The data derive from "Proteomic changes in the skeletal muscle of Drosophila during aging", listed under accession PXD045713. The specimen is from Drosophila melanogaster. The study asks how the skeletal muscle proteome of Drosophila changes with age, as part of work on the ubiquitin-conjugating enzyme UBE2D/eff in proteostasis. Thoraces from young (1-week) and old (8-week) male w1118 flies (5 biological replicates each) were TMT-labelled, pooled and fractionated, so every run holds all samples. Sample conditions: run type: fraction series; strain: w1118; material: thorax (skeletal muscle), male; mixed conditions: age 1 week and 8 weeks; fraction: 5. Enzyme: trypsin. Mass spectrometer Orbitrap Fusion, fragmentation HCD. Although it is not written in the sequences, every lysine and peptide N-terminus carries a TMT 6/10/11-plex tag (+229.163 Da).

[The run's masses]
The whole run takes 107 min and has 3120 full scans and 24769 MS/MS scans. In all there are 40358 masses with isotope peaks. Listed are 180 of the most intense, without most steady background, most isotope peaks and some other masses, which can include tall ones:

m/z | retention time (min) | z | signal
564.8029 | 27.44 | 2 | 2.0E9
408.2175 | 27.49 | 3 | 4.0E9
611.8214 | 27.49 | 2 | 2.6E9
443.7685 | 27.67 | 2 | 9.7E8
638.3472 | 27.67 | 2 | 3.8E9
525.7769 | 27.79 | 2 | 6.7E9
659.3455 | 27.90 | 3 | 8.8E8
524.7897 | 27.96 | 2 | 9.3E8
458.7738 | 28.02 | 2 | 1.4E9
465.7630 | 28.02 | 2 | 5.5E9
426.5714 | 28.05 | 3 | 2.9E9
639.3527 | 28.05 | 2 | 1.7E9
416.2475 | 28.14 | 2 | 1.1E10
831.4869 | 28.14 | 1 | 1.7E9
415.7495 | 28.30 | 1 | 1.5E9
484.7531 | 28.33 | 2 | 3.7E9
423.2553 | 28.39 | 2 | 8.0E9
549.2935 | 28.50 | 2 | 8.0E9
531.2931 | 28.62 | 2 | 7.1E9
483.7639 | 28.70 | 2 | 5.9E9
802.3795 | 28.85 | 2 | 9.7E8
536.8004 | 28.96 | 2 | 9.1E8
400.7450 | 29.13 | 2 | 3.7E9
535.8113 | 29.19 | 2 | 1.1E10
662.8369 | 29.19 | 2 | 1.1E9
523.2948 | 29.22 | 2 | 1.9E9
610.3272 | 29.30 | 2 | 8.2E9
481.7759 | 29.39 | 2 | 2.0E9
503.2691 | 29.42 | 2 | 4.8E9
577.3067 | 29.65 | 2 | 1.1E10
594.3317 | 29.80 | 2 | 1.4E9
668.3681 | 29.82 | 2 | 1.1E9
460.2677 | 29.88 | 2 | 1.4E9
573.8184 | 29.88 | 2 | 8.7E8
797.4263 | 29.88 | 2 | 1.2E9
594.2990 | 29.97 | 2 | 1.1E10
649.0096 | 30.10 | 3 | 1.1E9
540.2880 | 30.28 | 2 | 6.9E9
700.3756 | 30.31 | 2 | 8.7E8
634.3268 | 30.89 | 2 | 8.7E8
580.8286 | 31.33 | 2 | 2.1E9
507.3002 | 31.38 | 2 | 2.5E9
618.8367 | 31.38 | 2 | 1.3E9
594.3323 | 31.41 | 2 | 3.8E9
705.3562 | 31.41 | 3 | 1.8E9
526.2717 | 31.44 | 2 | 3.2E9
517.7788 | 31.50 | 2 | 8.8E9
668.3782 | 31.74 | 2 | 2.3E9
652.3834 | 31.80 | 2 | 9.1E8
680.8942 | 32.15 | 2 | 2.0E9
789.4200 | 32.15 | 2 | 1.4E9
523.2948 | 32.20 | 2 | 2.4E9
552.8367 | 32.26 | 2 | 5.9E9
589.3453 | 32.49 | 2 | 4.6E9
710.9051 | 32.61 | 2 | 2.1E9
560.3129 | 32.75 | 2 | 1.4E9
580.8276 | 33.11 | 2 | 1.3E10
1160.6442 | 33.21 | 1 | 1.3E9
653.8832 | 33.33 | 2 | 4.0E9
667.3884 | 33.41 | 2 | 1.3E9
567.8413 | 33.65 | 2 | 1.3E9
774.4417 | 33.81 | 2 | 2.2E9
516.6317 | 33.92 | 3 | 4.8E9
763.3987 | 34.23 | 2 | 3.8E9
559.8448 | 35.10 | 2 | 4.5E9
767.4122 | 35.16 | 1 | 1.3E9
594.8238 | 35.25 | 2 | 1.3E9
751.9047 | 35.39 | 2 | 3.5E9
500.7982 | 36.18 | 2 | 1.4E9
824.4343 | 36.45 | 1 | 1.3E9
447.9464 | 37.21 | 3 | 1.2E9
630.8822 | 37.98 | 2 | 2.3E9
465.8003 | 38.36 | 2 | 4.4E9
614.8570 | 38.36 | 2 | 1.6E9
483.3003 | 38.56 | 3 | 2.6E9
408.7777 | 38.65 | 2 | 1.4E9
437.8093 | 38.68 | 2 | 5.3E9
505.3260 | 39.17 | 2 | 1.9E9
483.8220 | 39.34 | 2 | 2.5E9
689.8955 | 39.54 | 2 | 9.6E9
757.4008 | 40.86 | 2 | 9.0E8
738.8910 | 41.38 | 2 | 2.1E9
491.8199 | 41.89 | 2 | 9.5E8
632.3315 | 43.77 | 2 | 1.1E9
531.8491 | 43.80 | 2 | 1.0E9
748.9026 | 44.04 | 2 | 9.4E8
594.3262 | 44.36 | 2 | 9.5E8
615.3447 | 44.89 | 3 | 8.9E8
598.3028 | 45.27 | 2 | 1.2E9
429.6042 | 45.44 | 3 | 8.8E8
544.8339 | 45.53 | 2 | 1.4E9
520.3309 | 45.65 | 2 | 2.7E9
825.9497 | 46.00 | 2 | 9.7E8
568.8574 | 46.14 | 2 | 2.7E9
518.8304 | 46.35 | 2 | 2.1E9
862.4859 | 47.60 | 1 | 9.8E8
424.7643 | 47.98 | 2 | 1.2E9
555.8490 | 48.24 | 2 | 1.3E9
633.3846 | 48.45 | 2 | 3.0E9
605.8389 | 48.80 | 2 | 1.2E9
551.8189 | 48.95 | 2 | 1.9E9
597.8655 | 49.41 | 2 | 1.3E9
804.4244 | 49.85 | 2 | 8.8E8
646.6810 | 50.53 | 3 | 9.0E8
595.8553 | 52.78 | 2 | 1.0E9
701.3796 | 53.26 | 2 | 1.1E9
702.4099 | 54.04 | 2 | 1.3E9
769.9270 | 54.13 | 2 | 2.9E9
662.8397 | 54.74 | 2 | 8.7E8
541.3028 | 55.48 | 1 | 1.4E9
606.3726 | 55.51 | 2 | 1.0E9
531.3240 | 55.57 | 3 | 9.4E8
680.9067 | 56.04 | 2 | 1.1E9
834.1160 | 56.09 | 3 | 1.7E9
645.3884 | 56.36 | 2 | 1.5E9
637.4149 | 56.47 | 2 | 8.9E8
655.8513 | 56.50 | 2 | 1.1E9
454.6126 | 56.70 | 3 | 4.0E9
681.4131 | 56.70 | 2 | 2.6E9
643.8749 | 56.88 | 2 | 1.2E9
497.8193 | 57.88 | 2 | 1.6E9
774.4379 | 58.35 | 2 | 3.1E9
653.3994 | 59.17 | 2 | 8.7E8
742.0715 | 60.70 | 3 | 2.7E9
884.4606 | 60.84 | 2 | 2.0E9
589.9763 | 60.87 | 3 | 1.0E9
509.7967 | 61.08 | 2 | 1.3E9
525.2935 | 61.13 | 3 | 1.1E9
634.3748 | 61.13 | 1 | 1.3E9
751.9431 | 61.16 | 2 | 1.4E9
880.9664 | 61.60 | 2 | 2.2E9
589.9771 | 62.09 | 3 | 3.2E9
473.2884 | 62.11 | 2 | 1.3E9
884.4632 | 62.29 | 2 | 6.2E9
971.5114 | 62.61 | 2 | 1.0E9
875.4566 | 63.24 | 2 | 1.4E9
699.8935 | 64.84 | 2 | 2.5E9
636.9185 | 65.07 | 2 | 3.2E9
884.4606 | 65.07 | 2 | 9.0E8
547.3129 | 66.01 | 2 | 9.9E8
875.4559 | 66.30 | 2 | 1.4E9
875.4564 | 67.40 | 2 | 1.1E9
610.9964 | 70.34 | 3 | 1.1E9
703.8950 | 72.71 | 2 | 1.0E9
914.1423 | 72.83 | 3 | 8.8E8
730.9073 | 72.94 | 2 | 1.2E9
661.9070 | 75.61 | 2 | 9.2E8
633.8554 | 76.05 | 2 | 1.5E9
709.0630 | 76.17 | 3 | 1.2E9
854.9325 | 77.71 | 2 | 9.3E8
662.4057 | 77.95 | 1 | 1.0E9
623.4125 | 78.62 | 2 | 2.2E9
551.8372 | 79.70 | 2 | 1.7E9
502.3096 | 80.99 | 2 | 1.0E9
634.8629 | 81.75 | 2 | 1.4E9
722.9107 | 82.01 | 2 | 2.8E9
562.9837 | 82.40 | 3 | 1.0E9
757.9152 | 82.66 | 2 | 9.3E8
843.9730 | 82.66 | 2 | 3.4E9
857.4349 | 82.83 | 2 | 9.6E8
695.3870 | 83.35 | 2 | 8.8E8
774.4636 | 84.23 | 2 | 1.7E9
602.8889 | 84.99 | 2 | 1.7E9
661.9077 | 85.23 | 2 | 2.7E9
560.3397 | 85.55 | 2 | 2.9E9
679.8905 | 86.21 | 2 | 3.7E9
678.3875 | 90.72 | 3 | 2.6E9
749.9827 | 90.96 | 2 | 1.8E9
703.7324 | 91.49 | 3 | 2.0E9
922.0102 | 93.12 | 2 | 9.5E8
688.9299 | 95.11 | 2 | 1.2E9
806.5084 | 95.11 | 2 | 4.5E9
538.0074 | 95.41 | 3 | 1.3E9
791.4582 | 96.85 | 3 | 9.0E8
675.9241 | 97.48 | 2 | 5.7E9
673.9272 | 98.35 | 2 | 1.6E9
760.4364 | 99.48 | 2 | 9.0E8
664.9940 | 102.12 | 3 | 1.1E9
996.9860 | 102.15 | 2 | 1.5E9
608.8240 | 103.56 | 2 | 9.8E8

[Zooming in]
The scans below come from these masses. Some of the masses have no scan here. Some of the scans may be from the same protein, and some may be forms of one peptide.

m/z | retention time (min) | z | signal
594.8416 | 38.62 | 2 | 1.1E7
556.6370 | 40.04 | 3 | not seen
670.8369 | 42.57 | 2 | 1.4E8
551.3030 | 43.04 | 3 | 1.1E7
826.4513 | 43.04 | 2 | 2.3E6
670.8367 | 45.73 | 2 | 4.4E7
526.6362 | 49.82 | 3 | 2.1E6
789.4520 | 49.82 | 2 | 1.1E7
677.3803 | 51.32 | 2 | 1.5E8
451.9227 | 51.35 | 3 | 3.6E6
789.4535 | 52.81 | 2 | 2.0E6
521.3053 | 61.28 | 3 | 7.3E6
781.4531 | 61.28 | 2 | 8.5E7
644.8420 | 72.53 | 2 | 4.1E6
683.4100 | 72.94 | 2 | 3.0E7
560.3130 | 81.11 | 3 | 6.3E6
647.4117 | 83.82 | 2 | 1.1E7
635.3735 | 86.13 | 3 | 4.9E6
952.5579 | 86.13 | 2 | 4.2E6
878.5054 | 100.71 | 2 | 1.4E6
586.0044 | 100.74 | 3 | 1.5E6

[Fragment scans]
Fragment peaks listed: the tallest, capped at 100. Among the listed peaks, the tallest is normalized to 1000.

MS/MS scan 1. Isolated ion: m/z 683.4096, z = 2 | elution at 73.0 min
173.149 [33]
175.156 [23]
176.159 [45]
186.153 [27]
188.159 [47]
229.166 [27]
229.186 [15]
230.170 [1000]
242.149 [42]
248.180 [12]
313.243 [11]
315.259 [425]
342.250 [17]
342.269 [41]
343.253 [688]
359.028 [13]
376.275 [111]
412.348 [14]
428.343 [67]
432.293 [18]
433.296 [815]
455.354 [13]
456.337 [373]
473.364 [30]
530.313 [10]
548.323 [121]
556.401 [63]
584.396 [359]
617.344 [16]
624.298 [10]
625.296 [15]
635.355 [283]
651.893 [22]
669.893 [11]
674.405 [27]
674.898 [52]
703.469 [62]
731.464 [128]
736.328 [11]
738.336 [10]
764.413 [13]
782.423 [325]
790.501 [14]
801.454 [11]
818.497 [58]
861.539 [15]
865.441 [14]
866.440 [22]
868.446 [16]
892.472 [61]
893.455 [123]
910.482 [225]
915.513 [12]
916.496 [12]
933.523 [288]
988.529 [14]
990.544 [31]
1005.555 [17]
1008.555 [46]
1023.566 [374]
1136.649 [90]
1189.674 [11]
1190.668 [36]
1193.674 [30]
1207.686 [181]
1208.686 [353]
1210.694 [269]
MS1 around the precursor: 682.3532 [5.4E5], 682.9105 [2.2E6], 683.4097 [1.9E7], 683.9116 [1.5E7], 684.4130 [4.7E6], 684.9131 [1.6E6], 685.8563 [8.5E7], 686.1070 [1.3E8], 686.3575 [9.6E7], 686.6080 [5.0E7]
Peak identities: 376.28 y1 +K, 433.30 y2 +G, 548.32 y3 +D, 635.36 y4 +S, 782.42 y5 +F, 910.48 y6 +Q, 1023.57 y7 +I, 343.25 b1 +I, 456.34 b2 +I, 584.40 b3 +Q, 731.46 b4 +F, 818.50 b5 +S, 933.52 b6 +D, 990.54 b7 +G, 530.31 y3-H2O, 617.34 y4-H2O, 764.41 y5-H2O, 892.47 y6-H2O, 893.46 y6-NH3, 1005.56 y7-H2O, 915.51 b6-H2O, 916.50 b6-NH3, 315.26 a1, 428.34 a2, 556.40 a3, 703.47 a4, 790.50 a5, 674.41 precursor-H2O²⁺, 674.90 precursor-NH3²⁺, 242.15 internal-IQ, 230.17 cleaved tag
Match: IIQFSDGK [99%]

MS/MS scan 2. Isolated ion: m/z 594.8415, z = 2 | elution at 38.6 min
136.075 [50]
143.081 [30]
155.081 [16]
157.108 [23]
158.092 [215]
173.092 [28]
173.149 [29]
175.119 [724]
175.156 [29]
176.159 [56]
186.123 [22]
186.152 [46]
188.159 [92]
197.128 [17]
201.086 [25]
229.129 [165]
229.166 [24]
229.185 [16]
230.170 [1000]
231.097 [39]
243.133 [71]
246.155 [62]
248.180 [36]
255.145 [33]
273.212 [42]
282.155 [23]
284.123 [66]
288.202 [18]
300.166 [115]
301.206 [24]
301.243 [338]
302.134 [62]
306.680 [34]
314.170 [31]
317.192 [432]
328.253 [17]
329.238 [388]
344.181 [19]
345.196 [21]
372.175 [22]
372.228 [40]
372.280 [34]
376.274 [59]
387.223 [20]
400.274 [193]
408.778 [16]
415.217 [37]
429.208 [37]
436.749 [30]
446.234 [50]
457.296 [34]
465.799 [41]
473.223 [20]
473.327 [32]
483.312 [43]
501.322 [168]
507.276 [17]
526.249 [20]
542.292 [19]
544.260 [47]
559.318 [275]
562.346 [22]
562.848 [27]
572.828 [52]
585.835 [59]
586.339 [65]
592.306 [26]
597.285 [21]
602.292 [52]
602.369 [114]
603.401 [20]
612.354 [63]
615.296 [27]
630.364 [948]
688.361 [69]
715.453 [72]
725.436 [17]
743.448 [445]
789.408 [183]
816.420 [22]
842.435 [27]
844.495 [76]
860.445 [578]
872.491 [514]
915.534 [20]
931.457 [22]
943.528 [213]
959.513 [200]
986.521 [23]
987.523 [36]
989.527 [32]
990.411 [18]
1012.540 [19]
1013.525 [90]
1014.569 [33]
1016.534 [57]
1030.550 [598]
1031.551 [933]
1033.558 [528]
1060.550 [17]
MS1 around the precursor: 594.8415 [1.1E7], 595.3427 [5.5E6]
Peak identities: 175.12 y1 +R, 246.16 y2 +A, 317.19 y3 +A, 446.23 y4 +E, 559.32 y5 +L, 688.36 y6 +E, 501.32 b3 +LTG, 630.36 b4 +E, 743.45 b5 +L, 872.49 b6 +E, 943.53 b7 +A, 1014.57 b8 +A, 157.11 y1-H2O, 158.09 y1-NH3, 229.13 y2-NH3, 300.17 y3-NH3, 429.21 y4-NH3, 542.29 y5-NH3, 483.31 b3-H2O, 612.35 b4-H2O, 725.44 b5-H2O, 473.33 a3, 602.37 a4, 715.45 a5, 844.50 a6, 915.53 a7, 585.84 precursor-H2O²⁺, 314.17 internal-LEA, 372.18 internal-ELE, 230.17 cleaved tag, 586.34 precursor-H2O²⁺+i
Match: LTGELEAAR [30%]; LGTELAEAR [25%]; LTGELAEAR [5%]
The peaks leave doubt about the order of one residue pair.

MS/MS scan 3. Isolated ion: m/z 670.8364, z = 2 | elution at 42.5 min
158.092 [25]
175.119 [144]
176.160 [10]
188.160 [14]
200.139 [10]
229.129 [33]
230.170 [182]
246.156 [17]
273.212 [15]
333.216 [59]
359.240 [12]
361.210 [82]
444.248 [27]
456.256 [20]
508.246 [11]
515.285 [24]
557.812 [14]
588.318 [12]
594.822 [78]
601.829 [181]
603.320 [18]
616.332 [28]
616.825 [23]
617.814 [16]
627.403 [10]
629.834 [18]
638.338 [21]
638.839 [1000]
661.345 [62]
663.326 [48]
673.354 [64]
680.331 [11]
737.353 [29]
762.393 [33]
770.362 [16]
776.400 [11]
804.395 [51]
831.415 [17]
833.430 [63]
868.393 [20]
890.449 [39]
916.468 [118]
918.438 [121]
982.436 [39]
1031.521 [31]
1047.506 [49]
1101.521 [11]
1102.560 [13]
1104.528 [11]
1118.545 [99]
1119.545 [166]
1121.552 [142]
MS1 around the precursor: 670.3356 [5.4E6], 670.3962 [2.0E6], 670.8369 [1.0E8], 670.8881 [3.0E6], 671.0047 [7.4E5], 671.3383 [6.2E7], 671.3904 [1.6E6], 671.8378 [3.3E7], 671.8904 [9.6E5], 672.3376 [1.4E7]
Peak identities: 175.12 y1 +R, 246.16 y2 +A, 359.24 y3 +I, 661.35 y6 +GMN, 762.39 y7 +T, 833.43 y8 +A, 361.21 b1 +M, 508.25 b2 +M(ox), 680.33 b4 +AT, 737.35 b5 +G, 868.39 b6 +M, 982.44 b7 +N, 158.09 y1-NH3, 229.13 y2-NH3, 456.26 y4-NH3, 916.47 y9-CH4SO, 444.25 b2-CH4SO, 515.29 b3-CH4SO, 616.33 b4-CH4SO, 673.35 b5-CH4SO, 804.40 b6-CH4SO, 918.44 b7-CH4SO, 1031.52 b8-CH4SO, 1102.56 b9-CH4SO, 333.22 a1, 638.84 precursor-CH4SO²⁺, 230.17 cleaved tag
Match: MM(ox)ATGMNIAR [98%]

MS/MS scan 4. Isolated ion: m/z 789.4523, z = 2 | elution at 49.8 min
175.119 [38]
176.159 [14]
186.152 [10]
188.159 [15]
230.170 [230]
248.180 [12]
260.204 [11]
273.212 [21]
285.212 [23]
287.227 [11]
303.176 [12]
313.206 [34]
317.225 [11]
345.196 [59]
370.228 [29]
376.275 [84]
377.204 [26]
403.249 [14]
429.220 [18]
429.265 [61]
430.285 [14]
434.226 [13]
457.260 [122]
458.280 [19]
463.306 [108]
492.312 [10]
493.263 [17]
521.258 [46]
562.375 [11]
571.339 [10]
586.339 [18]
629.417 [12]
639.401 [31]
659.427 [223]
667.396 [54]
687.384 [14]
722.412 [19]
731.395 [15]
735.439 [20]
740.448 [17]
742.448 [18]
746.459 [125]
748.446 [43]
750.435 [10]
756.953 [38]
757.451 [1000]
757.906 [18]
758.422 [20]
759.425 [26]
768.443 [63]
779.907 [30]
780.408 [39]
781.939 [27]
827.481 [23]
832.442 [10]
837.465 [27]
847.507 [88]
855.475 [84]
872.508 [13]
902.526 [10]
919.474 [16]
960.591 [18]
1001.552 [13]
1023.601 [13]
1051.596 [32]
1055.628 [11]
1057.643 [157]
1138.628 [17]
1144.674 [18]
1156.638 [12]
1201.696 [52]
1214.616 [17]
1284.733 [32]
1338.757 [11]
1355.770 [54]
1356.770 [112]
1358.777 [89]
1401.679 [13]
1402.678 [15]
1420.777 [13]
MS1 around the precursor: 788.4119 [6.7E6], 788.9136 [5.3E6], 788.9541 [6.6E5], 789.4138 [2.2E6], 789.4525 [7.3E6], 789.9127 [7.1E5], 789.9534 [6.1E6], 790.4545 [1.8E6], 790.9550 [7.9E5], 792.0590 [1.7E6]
Peak identities: 376.28 y1 +K, 463.31 y2 +S, 562.38 y3 +V, 659.43 y4 +P, 746.46 y5 +S, 847.51 y6 +T, 960.59 y7 +L, 1057.64 y8 +P, 1144.67 y9 +S, 1201.70 y10 +G, 377.20 b1 +M(ox), 434.23 b2 +G, 521.26 b3 +S, 731.40 b5 +PL, 832.44 b6 +T, 919.47 b7 +S, 370.23 b2-CH4SO, 457.26 b3-CH4SO, 667.40 b5-CH4SO, 768.44 b6-CH4SO, 855.48 b7-CH4SO, 1051.60 b9-CH4SO, 1138.63 b10-CH4SO, 493.26 a3, 757.45 precursor-CH4SO²⁺, 230.17 cleaved tag
Match: M(ox)GSPLTSPVSK [99%]

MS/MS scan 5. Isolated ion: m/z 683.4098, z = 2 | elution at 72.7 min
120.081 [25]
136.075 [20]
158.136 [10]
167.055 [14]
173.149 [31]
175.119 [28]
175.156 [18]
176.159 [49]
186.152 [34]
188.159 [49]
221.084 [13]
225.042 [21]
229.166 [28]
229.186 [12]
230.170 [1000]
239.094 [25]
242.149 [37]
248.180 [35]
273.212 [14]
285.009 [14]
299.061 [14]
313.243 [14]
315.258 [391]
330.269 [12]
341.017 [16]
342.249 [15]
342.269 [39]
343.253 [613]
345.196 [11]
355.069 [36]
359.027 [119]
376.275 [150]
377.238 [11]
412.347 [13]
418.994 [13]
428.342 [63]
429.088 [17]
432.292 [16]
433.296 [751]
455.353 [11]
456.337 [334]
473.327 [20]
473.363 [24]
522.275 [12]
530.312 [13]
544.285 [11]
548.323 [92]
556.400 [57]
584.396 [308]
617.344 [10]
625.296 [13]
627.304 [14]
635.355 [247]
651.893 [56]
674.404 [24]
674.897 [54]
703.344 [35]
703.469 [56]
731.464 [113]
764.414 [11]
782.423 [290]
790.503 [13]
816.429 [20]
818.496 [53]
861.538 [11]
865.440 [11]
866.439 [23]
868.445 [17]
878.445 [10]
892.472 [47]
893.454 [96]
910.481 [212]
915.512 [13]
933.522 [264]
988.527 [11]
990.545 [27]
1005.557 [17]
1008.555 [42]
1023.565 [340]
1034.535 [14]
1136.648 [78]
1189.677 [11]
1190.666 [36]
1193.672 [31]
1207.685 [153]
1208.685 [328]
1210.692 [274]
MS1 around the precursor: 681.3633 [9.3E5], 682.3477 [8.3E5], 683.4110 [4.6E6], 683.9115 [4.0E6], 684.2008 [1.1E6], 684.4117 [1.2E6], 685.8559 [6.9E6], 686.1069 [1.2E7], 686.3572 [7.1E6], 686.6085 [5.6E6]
The same precursor as scan 1 and at about the same time. Recurring here: scan 1's b7, y1, y2, y3, y4, y5, y6 and y7.
Peak identities: 376.28 y1 +K, 433.30 y2 +G, 548.32 y3 +D, 635.36 y4 +S, 782.42 y5 +F, 910.48 y6 +Q, 1023.57 y7 +I, 343.25 b1 +I, 456.34 b2 +I, 584.40 b3 +Q, 731.46 b4 +F, 818.50 b5 +S, 933.52 b6 +D, 990.55 b7 +G, 530.31 y3-H2O, 617.34 y4-H2O, 764.41 y5-H2O, 892.47 y6-H2O, 893.45 y6-NH3, 1005.56 y7-H2O, 915.51 b6-H2O, 315.26 a1, 428.34 a2, 556.40 a3, 703.47 a4, 790.50 a5, 674.40 precursor-H2O²⁺, 674.90 precursor-NH3²⁺, 242.15 internal-IQ, 120.08 immonium F, 230.17 cleaved tag
Match: IIQFSDGK [99%]

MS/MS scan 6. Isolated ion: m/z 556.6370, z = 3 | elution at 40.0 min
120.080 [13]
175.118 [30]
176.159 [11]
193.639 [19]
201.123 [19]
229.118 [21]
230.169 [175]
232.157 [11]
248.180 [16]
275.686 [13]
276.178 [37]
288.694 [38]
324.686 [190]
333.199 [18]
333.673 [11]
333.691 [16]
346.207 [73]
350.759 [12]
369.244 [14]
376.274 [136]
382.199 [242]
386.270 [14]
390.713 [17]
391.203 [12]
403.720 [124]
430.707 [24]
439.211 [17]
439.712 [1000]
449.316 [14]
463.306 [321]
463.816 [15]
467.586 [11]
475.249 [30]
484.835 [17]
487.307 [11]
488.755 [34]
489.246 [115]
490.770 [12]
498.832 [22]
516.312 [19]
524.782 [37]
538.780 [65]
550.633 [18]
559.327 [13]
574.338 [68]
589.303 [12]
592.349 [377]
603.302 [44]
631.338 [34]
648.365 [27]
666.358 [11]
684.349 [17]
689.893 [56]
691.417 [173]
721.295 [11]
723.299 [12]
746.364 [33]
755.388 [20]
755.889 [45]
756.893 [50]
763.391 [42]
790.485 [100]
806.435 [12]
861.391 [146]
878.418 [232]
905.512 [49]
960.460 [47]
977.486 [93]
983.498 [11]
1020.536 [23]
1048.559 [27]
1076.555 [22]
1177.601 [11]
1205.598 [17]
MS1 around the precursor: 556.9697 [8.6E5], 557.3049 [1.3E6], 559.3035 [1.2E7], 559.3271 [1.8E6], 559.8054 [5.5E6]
Peak identities: 376.27 y1 +K, 463.31 y2 +S, 232.16 y2²⁺, 592.35 y3 +E, 691.42 y4 +V, 790.49 y5 +V, 905.51 y6 +D, 1020.54 y7 +D, 386.27 b1 +R, 193.64 b1²⁺, 648.37 b3 +FD, 324.69 b3²⁺, 763.39 b4 +D, 382.20 b4²⁺, 878.42 b5 +D, 439.71 b5²⁺, 977.49 b6 +V, 489.25 b6²⁺, 1076.56 b7 +V, 538.78 b7²⁺, 1205.60 b8 +E, 603.30 b8²⁺, 574.34 y3-H2O, 516.31 b2-NH3, 631.34 b3-NH3, 746.36 b4-NH3, 861.39 b5-NH3, 430.71 b5-H2O²⁺, 960.46 b6-NH3, 1048.56 a7, 1177.60 a8, 550.63 precursor-H2O³⁺, 201.12 internal-VE-CO, 229.12 internal-VE, 120.08 immonium F, 230.17 cleaved tag
Match: RFDDDVVESK [99%]

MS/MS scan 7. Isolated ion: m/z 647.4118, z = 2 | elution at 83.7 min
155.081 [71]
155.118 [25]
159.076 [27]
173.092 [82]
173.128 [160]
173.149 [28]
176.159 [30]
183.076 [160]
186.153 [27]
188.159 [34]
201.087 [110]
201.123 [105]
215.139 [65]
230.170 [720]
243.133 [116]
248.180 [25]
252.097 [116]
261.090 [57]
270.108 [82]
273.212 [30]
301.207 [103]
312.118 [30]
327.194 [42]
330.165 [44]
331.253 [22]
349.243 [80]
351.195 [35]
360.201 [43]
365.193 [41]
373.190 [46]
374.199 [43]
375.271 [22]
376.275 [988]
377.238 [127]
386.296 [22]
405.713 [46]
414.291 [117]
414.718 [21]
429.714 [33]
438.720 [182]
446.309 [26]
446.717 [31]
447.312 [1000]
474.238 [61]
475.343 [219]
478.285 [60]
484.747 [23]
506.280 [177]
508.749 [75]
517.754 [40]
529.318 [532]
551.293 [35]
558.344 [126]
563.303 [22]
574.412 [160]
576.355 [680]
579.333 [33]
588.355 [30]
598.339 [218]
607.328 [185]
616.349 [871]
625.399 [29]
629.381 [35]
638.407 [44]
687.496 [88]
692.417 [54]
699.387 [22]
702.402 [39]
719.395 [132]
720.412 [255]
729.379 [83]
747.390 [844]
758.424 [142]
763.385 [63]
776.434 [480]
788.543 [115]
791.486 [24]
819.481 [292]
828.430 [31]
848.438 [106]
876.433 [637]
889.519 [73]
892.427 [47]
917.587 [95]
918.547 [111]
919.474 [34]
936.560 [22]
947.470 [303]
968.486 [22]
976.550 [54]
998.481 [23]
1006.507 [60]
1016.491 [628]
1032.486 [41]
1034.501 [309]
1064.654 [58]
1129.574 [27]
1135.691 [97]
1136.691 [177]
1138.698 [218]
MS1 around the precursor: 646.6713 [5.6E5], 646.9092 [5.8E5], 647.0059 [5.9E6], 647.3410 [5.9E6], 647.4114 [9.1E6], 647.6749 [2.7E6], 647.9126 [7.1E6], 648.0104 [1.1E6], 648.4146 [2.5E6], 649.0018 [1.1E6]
Peak identities: 376.28 y1 +K, 475.34 y2 +V, 574.41 y3 +V, 687.50 y4 +L, 788.54 y5 +T, 917.59 y6 +E, 377.24 b1 +F, 506.28 b2 +E, 607.33 b3 +T, 720.41 b4 +L, 819.48 b5 +V, 918.55 b6 +V, 702.40 b4-H2O, 349.24 a1, 478.29 a2, 579.33 a3, 692.42 a4, 791.49 a5, 638.41 precursor-H2O²⁺, 230.17 cleaved tag
Match: FETLVVK [99%]

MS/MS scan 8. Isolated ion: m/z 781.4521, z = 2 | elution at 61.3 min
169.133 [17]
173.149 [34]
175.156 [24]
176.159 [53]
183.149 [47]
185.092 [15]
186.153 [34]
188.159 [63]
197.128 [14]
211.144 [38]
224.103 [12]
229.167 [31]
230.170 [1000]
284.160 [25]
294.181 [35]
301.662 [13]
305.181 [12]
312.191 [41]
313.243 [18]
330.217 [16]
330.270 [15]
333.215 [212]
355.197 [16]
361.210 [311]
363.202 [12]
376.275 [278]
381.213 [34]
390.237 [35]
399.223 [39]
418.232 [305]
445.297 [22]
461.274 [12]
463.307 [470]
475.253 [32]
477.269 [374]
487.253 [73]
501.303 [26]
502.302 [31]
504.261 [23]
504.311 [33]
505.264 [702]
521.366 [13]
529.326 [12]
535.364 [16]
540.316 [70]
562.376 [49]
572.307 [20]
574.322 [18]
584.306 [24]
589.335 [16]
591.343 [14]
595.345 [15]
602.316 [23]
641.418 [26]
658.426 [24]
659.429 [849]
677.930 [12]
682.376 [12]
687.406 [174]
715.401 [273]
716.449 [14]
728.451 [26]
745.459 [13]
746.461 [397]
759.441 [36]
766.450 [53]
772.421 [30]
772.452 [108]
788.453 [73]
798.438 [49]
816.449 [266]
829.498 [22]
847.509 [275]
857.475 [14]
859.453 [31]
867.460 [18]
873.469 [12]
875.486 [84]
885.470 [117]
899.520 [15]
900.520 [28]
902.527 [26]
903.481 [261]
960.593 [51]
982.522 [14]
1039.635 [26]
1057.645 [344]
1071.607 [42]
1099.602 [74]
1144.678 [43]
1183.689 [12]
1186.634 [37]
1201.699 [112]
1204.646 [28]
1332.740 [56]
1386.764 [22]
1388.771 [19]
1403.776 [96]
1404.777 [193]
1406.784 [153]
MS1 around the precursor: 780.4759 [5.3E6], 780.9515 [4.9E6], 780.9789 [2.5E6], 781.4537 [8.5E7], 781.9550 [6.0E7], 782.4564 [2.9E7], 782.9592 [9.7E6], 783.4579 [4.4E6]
Relative to scan 4, this peptide measures about 16.00 Da lighter. Shared peaks include that scan's y3, y4, y5, y6, y7, y8, y9 and y10. Shifted by that mass: scan 4's b1 to 361.21, b2 to 418.23, b3 to 505.26, b5 to 715.40, b6 to 816.45.
Peak identities: 376.28 y1 +K, 463.31 y2 +S, 562.38 y3 +V, 659.43 y4 +P, 746.46 y5 +S, 847.51 y6 +T, 960.59 y7 +L, 1057.65 y8 +P, 529.33 y8²⁺, 1144.68 y9 +S, 1201.70 y10 +G, 361.21 b1 +M, 418.23 b2 +G, 505.26 b3 +S, 602.32 b4 +P, 715.40 b5 +L, 816.45 b6 +T, 903.48 b7 +S, 1099.60 b9 +PV, 1186.63 b10 +S, 445.30 y2-H2O, 641.42 y4-H2O, 728.45 y5-H2O, 829.50 y6-H2O, 1039.64 y8-H2O, 1183.69 y10-H2O, 487.25 b3-H2O, 584.31 b4-H2O, 798.44 b6-H2O, 885.47 b7-H2O, 982.52 b8-H2O, 333.22 a1, 390.24 a2, 477.27 a3, 574.32 a4, 687.41 a5, 788.45 a6, 875.49 a7, 1071.61 a9, 772.45 precursor-H2O²⁺, 169.13 internal-PV-CO, 183.15 internal-PL-CO, 185.09 internal-SP, 197.13 internal-PV, 211.14 internal-PL, 284.16 internal-SPV, 294.18 internal-PLT-H2O, 312.19 internal-PLT, 355.20 internal-GSPL, 399.22 internal-SPLT, 595.35 internal-PLTSPV, 230.17 cleaved tag
Match: MGSPLTSPVSK [99%]

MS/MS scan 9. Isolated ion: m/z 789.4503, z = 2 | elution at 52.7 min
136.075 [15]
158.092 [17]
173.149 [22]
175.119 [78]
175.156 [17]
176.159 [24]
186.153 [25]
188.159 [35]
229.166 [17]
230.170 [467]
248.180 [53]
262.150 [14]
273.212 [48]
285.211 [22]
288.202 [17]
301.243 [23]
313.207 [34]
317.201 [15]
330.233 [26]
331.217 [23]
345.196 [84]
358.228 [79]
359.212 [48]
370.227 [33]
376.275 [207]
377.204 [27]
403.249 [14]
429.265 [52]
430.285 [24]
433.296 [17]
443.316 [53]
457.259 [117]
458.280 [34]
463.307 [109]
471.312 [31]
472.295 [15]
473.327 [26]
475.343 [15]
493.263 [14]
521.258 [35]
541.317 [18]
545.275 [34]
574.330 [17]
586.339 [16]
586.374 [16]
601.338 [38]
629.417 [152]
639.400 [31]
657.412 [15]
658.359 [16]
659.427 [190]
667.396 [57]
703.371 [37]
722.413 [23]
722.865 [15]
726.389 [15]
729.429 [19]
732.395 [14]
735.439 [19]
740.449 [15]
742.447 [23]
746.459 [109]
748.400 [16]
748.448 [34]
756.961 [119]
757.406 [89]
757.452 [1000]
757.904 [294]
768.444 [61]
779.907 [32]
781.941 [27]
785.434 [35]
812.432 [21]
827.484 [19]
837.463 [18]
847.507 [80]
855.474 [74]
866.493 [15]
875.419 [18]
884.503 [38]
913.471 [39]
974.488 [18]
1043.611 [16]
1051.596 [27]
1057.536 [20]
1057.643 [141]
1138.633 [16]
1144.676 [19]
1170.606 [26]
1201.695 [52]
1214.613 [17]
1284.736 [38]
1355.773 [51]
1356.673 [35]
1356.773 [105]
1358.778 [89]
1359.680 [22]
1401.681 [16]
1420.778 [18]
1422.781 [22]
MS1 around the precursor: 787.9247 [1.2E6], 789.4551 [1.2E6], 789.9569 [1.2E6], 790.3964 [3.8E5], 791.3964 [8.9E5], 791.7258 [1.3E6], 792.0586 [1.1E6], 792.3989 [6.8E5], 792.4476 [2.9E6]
Same precursor as scan 4, but 3 min later. Shared peaks include that scan's y1, y2, y4, y5, y6, y8, y9 and y10.
Peak identities: 376.28 y1 +K, 463.31 y2 +S, 659.43 y4 +PV, 746.46 y5 +S, 847.51 y6 +T, 1057.64 y8 +PL, 1144.68 y9 +S, 1201.70 y10 +G, 377.20 b1 +M(ox), 521.26 b3 +GS, 729.43 y5-NH3, 370.23 b2-CH4SO, 457.26 b3-CH4SO, 667.40 b5-CH4SO, 768.44 b6-CH4SO, 855.47 b7-CH4SO, 1051.60 b9-CH4SO, 1138.63 b10-CH4SO, 493.26 a3, 757.45 precursor-CH4SO²⁺, 230.17 cleaved tag
Match: M(ox)GSPLTSPVSK [99%]

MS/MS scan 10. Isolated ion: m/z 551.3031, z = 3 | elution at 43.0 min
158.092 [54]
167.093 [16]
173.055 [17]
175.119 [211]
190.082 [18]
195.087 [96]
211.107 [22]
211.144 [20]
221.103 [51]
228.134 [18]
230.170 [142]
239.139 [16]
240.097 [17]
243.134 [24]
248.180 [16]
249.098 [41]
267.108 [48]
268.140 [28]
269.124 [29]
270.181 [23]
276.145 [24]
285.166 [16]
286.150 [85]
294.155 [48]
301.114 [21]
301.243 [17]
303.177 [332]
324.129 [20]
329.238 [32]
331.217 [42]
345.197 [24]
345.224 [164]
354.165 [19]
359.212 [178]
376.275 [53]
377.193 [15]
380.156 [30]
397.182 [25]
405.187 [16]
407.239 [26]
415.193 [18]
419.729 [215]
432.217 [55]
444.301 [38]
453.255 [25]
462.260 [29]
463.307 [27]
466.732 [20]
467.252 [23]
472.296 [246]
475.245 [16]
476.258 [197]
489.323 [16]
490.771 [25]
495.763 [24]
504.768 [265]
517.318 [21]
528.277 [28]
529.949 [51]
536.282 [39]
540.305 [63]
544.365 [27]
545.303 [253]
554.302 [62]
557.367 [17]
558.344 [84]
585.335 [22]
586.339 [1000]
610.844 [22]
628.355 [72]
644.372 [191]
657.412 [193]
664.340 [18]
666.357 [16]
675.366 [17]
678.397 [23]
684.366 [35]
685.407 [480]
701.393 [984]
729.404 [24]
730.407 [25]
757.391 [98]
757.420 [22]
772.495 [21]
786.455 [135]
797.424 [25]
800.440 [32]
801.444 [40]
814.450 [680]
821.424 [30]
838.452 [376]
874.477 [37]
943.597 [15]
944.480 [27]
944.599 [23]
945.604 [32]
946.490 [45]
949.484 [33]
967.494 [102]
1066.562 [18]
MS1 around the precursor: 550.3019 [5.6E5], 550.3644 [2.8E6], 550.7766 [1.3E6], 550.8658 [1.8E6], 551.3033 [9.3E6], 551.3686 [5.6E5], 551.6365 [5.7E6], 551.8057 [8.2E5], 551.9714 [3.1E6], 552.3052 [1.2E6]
Peak identities: 175.12 y1 +R, 303.18 y2 +Q, 432.22 y3 +E, 545.30 y4 +L, 644.37 y5 +V, 701.39 y6 +G, 838.45 y7 +H, 419.73 y7²⁺, 967.49 y8 +E, 1066.56 y9 +V, 359.21 b1 +E, 472.30 b2 +L, 586.34 b3 +N, 685.41 b4 +V, 814.45 b5 +E, 476.26 b6²⁺ +H, 504.77 b7²⁺ +G, 554.30 b8²⁺ +V, 610.84 b9²⁺ +L, 675.37 b10²⁺ +E, 158.09 y1-NH3, 285.17 y2-H2O, 286.15 y2-NH3, 415.19 y3-NH3, 528.28 y4-NH3, 684.37 y6-NH3, 821.42 y7-NH3, 949.48 y8-H2O, 475.25 y8-H2O²⁺, 797.42 b5-NH3, 467.25 b6-H2O²⁺, 495.76 b7-H2O²⁺, 666.36 b10-H2O²⁺, 331.22 a1, 444.30 a2, 558.34 a3, 657.41 a4, 786.46 a5, 167.09 internal-HG-CO, 195.09 internal-HG, 228.13 internal-LN, 243.13 internal-LE, 249.10 internal-EH-H2O, 267.11 internal-EH, 270.18 internal-GVL, 294.16 internal-HGV, 324.13 internal-EHG, 407.24 internal-HGVL, 230.17 cleaved tag
Match: ELNVEHGVLEQR [99%]

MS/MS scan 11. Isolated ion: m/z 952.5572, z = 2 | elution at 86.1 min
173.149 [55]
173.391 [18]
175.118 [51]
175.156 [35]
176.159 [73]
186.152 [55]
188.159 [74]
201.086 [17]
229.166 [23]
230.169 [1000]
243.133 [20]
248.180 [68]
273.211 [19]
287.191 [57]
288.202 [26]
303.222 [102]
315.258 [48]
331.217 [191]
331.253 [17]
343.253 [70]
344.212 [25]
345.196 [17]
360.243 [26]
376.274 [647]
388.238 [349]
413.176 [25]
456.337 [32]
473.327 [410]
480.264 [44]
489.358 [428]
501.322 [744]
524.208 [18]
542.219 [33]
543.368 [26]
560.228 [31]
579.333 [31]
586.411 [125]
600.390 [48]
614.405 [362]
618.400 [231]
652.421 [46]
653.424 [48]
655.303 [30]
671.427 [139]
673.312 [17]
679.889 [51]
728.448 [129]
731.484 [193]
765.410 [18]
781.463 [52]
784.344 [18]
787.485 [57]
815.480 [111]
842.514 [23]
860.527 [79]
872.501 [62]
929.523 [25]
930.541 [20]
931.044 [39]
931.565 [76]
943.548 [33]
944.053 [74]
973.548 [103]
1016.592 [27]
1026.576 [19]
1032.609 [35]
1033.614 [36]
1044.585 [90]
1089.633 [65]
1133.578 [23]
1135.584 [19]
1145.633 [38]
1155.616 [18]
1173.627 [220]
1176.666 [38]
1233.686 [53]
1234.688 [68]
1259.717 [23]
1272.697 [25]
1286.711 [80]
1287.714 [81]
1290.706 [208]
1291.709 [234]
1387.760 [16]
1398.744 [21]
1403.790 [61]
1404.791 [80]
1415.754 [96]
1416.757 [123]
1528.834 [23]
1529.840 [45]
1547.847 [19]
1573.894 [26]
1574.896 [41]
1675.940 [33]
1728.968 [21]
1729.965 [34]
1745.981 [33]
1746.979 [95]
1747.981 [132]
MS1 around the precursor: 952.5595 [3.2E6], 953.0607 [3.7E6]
Peak identities: 376.27 y1 +K, 489.36 y2 +L, 618.40 y3 +E, 731.48 y4 +I, 860.53 y5 +E, 931.57 y6 +A, 1032.61 y7 +T, 1089.63 y8 +G, 1176.67 y9 +S, 1233.69 y10 +G, 1290.71 y11 +G, 1403.79 y12 +I, 1573.89 y14 +GL, 331.22 b1 +T, 388.24 b2 +G, 501.32 b3 +L, 614.41 b4 +I, 671.43 b5 +G, 728.45 b6 +G, 815.48 b7 +S, 872.50 b8 +G, 973.55 b9 +T, 1044.59 b10 +A, 1173.63 b11 +E, 1286.71 b12 +I, 1415.75 b13 +E, 1528.83 b14 +L, 600.39 y3-H2O, 842.51 y5-H2O, 1272.70 y11-H2O, 1026.58 b10-H2O, 1155.62 b11-H2O, 303.22 a1, 360.24 a2, 473.33 a3, 586.41 a4, 787.49 a7, 1016.59 a10, 1145.63 a11, 1387.76 a13, 943.55 precursor-H2O²⁺, 201.09 internal-AE, 243.13 internal-EI, 230.17 cleaved tag, 944.05 precursor-H2O²⁺+i, 1033.61 y7+i, 1234.69 y10+i, 1287.71 b12+i, 1291.71 y11+i, 1404.79 y12+i, 1416.76 b13+i, 1574.90 y14+i
Match: TGLIGGSGTAEIELK [99%]

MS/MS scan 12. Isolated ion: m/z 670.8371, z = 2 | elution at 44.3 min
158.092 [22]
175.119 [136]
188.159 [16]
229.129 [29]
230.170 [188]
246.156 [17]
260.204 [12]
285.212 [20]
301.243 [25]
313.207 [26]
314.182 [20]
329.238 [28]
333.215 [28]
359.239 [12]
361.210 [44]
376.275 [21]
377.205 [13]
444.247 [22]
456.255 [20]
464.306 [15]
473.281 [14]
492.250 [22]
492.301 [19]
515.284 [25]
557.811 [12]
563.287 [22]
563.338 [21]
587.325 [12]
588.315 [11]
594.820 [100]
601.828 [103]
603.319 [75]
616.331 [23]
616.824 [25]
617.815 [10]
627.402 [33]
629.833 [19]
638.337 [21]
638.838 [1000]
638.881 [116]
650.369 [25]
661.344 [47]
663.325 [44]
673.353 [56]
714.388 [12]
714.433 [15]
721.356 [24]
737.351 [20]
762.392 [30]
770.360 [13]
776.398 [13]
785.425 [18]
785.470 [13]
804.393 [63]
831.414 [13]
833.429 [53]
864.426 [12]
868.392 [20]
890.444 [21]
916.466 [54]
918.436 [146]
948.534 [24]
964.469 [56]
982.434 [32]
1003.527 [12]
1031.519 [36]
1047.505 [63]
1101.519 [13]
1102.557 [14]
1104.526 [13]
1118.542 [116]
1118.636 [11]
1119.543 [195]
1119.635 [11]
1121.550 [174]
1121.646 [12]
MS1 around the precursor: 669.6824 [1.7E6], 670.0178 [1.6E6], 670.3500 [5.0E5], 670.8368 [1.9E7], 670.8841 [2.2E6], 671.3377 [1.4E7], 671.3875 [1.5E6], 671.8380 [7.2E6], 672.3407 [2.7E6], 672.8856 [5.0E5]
The same precursor as scan 3, but 2 min later. A modification may sit on another residue here, which would move the fragments between the two sites. The peaks in common include scan 3's b6, b7, y1, y2, y3, y6, y7 and y8.
Peak identities: 175.12 y1 +R, 246.16 y2 +A, 359.24 y3 +I, 473.28 y4 +N, 661.34 y6 +GM, 762.39 y7 +T, 833.43 y8 +A, 964.47 y9 +M, 377.21 b1 +M(ox), 737.35 b5, 868.39 b6 +M, 982.43 b7 +N, 158.09 y1-NH3, 229.13 y2-NH3, 456.26 y4-NH3, 444.25 b2-CH4SO, 515.28 b3-CH4SO, 616.33 b4-CH4SO, 673.35 b5-CH4SO, 804.39 b6-CH4SO, 918.44 b7-CH4SO, 1031.52 b8-CH4SO, 1102.56 b9-CH4SO, 638.84 precursor-CH4SO²⁺, 230.17 cleaved tag
Match: M(ox)MATGMNIAR [85%]

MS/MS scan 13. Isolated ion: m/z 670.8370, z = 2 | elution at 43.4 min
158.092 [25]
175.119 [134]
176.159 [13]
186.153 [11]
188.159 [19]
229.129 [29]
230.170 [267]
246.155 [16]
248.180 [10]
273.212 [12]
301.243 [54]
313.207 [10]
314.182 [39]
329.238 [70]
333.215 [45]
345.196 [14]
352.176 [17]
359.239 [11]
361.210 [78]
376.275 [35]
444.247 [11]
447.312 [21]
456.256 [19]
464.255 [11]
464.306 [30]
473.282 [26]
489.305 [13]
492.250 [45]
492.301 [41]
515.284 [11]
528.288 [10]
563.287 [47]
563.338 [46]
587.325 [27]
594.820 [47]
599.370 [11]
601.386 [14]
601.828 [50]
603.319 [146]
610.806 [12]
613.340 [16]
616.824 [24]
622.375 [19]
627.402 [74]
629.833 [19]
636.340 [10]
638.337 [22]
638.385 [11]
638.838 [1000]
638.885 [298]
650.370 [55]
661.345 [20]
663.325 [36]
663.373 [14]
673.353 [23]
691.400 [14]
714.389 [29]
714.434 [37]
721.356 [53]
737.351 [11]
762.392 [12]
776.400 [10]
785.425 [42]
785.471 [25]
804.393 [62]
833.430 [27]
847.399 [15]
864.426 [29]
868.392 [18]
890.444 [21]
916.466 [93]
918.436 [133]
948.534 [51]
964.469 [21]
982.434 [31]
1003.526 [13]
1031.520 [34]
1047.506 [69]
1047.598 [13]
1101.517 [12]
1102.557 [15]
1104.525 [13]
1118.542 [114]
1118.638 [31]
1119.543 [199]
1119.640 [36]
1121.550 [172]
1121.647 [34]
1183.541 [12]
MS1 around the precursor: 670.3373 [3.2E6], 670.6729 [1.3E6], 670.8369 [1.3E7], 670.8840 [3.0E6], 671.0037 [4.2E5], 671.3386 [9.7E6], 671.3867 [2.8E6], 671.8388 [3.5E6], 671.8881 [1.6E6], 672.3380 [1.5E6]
Peak identities: 175.12 y1 +R, 246.16 y2 +A, 359.24 y3 +I, 473.28 y4 +N, 661.35 y6 +GM, 762.39 y7 +T, 833.43 y8 +A, 361.21 b1 +M, 737.35 b5, 868.39 b6 +M, 982.43 b7 +N, 158.09 y1-NH3, 229.13 y2-NH3, 456.26 y4-NH3, 916.47 y9-CH4SO, 444.25 b2-CH4SO, 515.28 b3-CH4SO, 673.35 b5-CH4SO, 804.39 b6-CH4SO, 918.44 b7-CH4SO, 1031.52 b8-CH4SO, 1102.56 b9-CH4SO, 333.22 a1, 638.84 precursor-CH4SO²⁺, 230.17 cleaved tag
Match: MM(ox)ATGMNIAR [45%]; M(ox)MATGMNIAR [30%]; MMATGM(ox)NIAR [15%]
Positional isomers that this scan does not fully resolve.

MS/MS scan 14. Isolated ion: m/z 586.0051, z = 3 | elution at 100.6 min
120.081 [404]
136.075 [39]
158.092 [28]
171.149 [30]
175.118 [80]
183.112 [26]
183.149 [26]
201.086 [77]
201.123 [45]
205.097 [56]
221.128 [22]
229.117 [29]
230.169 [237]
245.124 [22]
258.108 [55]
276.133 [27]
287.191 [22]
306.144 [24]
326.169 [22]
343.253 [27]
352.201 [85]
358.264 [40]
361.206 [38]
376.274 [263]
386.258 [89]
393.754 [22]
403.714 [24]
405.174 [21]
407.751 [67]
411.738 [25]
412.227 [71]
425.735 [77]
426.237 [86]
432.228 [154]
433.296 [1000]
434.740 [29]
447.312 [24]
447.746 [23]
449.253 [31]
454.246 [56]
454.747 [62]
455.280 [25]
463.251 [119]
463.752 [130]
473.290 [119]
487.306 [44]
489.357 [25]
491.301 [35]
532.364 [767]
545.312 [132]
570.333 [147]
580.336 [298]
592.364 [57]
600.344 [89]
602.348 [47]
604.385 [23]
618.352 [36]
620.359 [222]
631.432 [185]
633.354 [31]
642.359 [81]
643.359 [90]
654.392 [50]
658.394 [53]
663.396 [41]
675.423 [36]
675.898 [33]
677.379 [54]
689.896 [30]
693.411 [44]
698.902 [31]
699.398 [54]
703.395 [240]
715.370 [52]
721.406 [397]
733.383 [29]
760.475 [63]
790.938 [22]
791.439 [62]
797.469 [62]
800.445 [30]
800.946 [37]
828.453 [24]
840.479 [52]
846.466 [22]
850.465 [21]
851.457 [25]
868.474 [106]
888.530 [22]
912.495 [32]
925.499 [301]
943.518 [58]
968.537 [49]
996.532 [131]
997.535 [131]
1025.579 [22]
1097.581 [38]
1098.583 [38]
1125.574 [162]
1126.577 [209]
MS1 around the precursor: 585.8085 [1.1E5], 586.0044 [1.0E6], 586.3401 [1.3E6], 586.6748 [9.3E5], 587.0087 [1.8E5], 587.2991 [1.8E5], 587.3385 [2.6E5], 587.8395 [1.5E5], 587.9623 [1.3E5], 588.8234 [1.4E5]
Peak identities: 376.27 y1 +K, 433.30 y2 +G, 532.36 y3 +V, 631.43 y4 +V, 760.48 y5 +E, 888.53 y7 +GA, 642.36 y10²⁺ +FTF, 287.19 b1 +G, 386.26 b2 +V, 473.29 b3 +S, 620.36 b4 +F, 721.41 b5 +T, 868.47 b6 +F, 925.50 b7 +G, 996.53 b8 +A, 1125.57 b9 +E, 633.35 y10-H2O²⁺, 455.28 b3-H2O, 602.35 b4-H2O, 703.40 b5-H2O, 850.47 b6-H2O, 358.26 a2, 592.36 a4, 693.41 a5, 840.48 a6, 968.54 a8, 1097.58 a9, 201.09 internal-AE, 201.12 internal-EV-CO, 205.10 internal-FG, 229.12 internal-EV, 258.11 internal-GAE, 276.13 internal-FGA, 306.14 internal-TFG, 405.17 internal-FGAE, 120.08 immonium F, 230.17 cleaved tag, 997.54 b8+i, 1098.58 a9+i, 1126.58 b9+i
Match: GVSFTFGAEVVGK [99%]

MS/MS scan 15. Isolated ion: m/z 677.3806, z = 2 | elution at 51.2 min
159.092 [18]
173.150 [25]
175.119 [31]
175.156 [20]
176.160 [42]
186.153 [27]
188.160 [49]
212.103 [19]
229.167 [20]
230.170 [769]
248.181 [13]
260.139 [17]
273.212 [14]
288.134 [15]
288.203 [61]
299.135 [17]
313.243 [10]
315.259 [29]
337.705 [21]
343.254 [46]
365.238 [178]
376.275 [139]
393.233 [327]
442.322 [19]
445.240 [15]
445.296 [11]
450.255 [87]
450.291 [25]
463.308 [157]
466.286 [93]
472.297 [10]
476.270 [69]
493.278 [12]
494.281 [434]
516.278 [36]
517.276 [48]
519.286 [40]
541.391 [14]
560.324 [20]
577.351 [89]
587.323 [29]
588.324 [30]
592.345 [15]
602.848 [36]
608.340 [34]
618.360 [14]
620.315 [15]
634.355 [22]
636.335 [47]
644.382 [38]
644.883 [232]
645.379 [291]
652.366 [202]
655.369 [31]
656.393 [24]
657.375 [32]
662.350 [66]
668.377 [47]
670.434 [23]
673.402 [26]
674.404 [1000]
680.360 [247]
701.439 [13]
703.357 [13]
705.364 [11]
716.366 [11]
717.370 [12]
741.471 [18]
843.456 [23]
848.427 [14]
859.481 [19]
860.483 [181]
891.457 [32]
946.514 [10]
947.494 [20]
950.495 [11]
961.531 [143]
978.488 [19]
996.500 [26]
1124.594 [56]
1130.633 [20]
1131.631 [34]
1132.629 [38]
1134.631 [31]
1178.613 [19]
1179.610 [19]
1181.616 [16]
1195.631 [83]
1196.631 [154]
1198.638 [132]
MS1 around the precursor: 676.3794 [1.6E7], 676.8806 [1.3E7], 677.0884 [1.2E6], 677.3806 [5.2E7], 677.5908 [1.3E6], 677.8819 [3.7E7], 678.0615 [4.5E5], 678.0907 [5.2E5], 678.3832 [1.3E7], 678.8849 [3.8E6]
Peak identities: 376.28 y1 +K, 463.31 y2 +S, 577.35 y3 +N, 674.40 y4 +P, 337.71 y4²⁺, 860.48 y5 +W, 961.53 y6 +T, 393.23 b1 +Y, 494.28 b2 +T, 680.36 b3 +W, 891.46 b5 +PN, 978.49 b6 +S, 445.30 y2-H2O, 560.32 y3-NH3, 656.39 y4-H2O, 657.38 y4-NH3, 843.46 y5-NH3, 476.27 b2-H2O, 662.35 b3-H2O, 365.24 a1, 466.29 a2, 652.37 a3, 950.50 a6, 668.38 precursor-H2O²⁺, 212.10 internal-PN, 260.14 internal-TW-CO, 288.13 internal-TW, 299.14 internal-PNS, 159.09 immonium W, 230.17 cleaved tag
Match: YTWPNSK [99%]

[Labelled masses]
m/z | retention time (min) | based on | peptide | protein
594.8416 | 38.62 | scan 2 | LTGELEAAR (only a guess) | -
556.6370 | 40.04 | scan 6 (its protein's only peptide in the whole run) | RFDDDVVESK | Probable ATP-dependent RNA helicase DDX46 (C5I7F1) (rests on one peptide)
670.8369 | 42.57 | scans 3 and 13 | MM(ox)ATGMNIAR | Pyk
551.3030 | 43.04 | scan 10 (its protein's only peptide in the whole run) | ELNVEHGVLEQR | Uncharacterized protein, isoform B (A0A0B4LET0) (rests on one peptide)
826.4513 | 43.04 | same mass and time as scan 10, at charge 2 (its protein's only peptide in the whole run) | ELNVEHGVLEQR | Uncharacterized protein, isoform B (A0A0B4LET0) (rests on one peptide)
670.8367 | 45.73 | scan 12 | M(ox)MATGMNIAR | Pyk
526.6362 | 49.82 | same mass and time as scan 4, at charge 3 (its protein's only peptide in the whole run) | M(ox)GSPLTSPVSK | jbug (rests on one peptide)
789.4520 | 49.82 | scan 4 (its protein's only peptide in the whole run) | M(ox)GSPLTSPVSK | jbug (rests on one peptide)
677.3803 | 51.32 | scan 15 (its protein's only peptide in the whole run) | YTWPNSK | fray (rests on one peptide)
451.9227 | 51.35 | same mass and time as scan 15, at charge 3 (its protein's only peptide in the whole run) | YTWPNSK | fray (rests on one peptide)
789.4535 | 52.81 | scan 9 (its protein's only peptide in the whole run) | M(ox)GSPLTSPVSK | jbug (rests on one peptide)
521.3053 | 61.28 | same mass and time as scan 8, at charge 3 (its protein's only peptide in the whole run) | MGSPLTSPVSK | jbug (rests on one peptide)
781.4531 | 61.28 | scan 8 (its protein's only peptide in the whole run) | MGSPLTSPVSK | jbug (rests on one peptide)
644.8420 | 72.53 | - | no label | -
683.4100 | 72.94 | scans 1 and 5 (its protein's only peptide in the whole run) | IIQFSDGK | Pect (rests on one peptide)
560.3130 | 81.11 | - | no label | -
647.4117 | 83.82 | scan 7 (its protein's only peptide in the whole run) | FETLVVK | ple (rests on one peptide)
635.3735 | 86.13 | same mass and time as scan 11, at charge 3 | TGLIGGSGTAEIELK | Pyk
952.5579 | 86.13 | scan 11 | TGLIGGSGTAEIELK | Pyk
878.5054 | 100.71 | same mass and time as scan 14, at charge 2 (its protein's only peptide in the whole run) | GVSFTFGAEVVGK | Pp1alpha-96A (rests on one peptide)
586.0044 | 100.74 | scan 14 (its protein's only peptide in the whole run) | GVSFTFGAEVVGK | Pp1alpha-96A (rests on one peptide)

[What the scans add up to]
- Scans 3, 11, 12 and 13: 2 peptides of Pyruvate kinase (Pyk, O62619). These scans cover residues 67-76 and 124-138 of its 533 residues.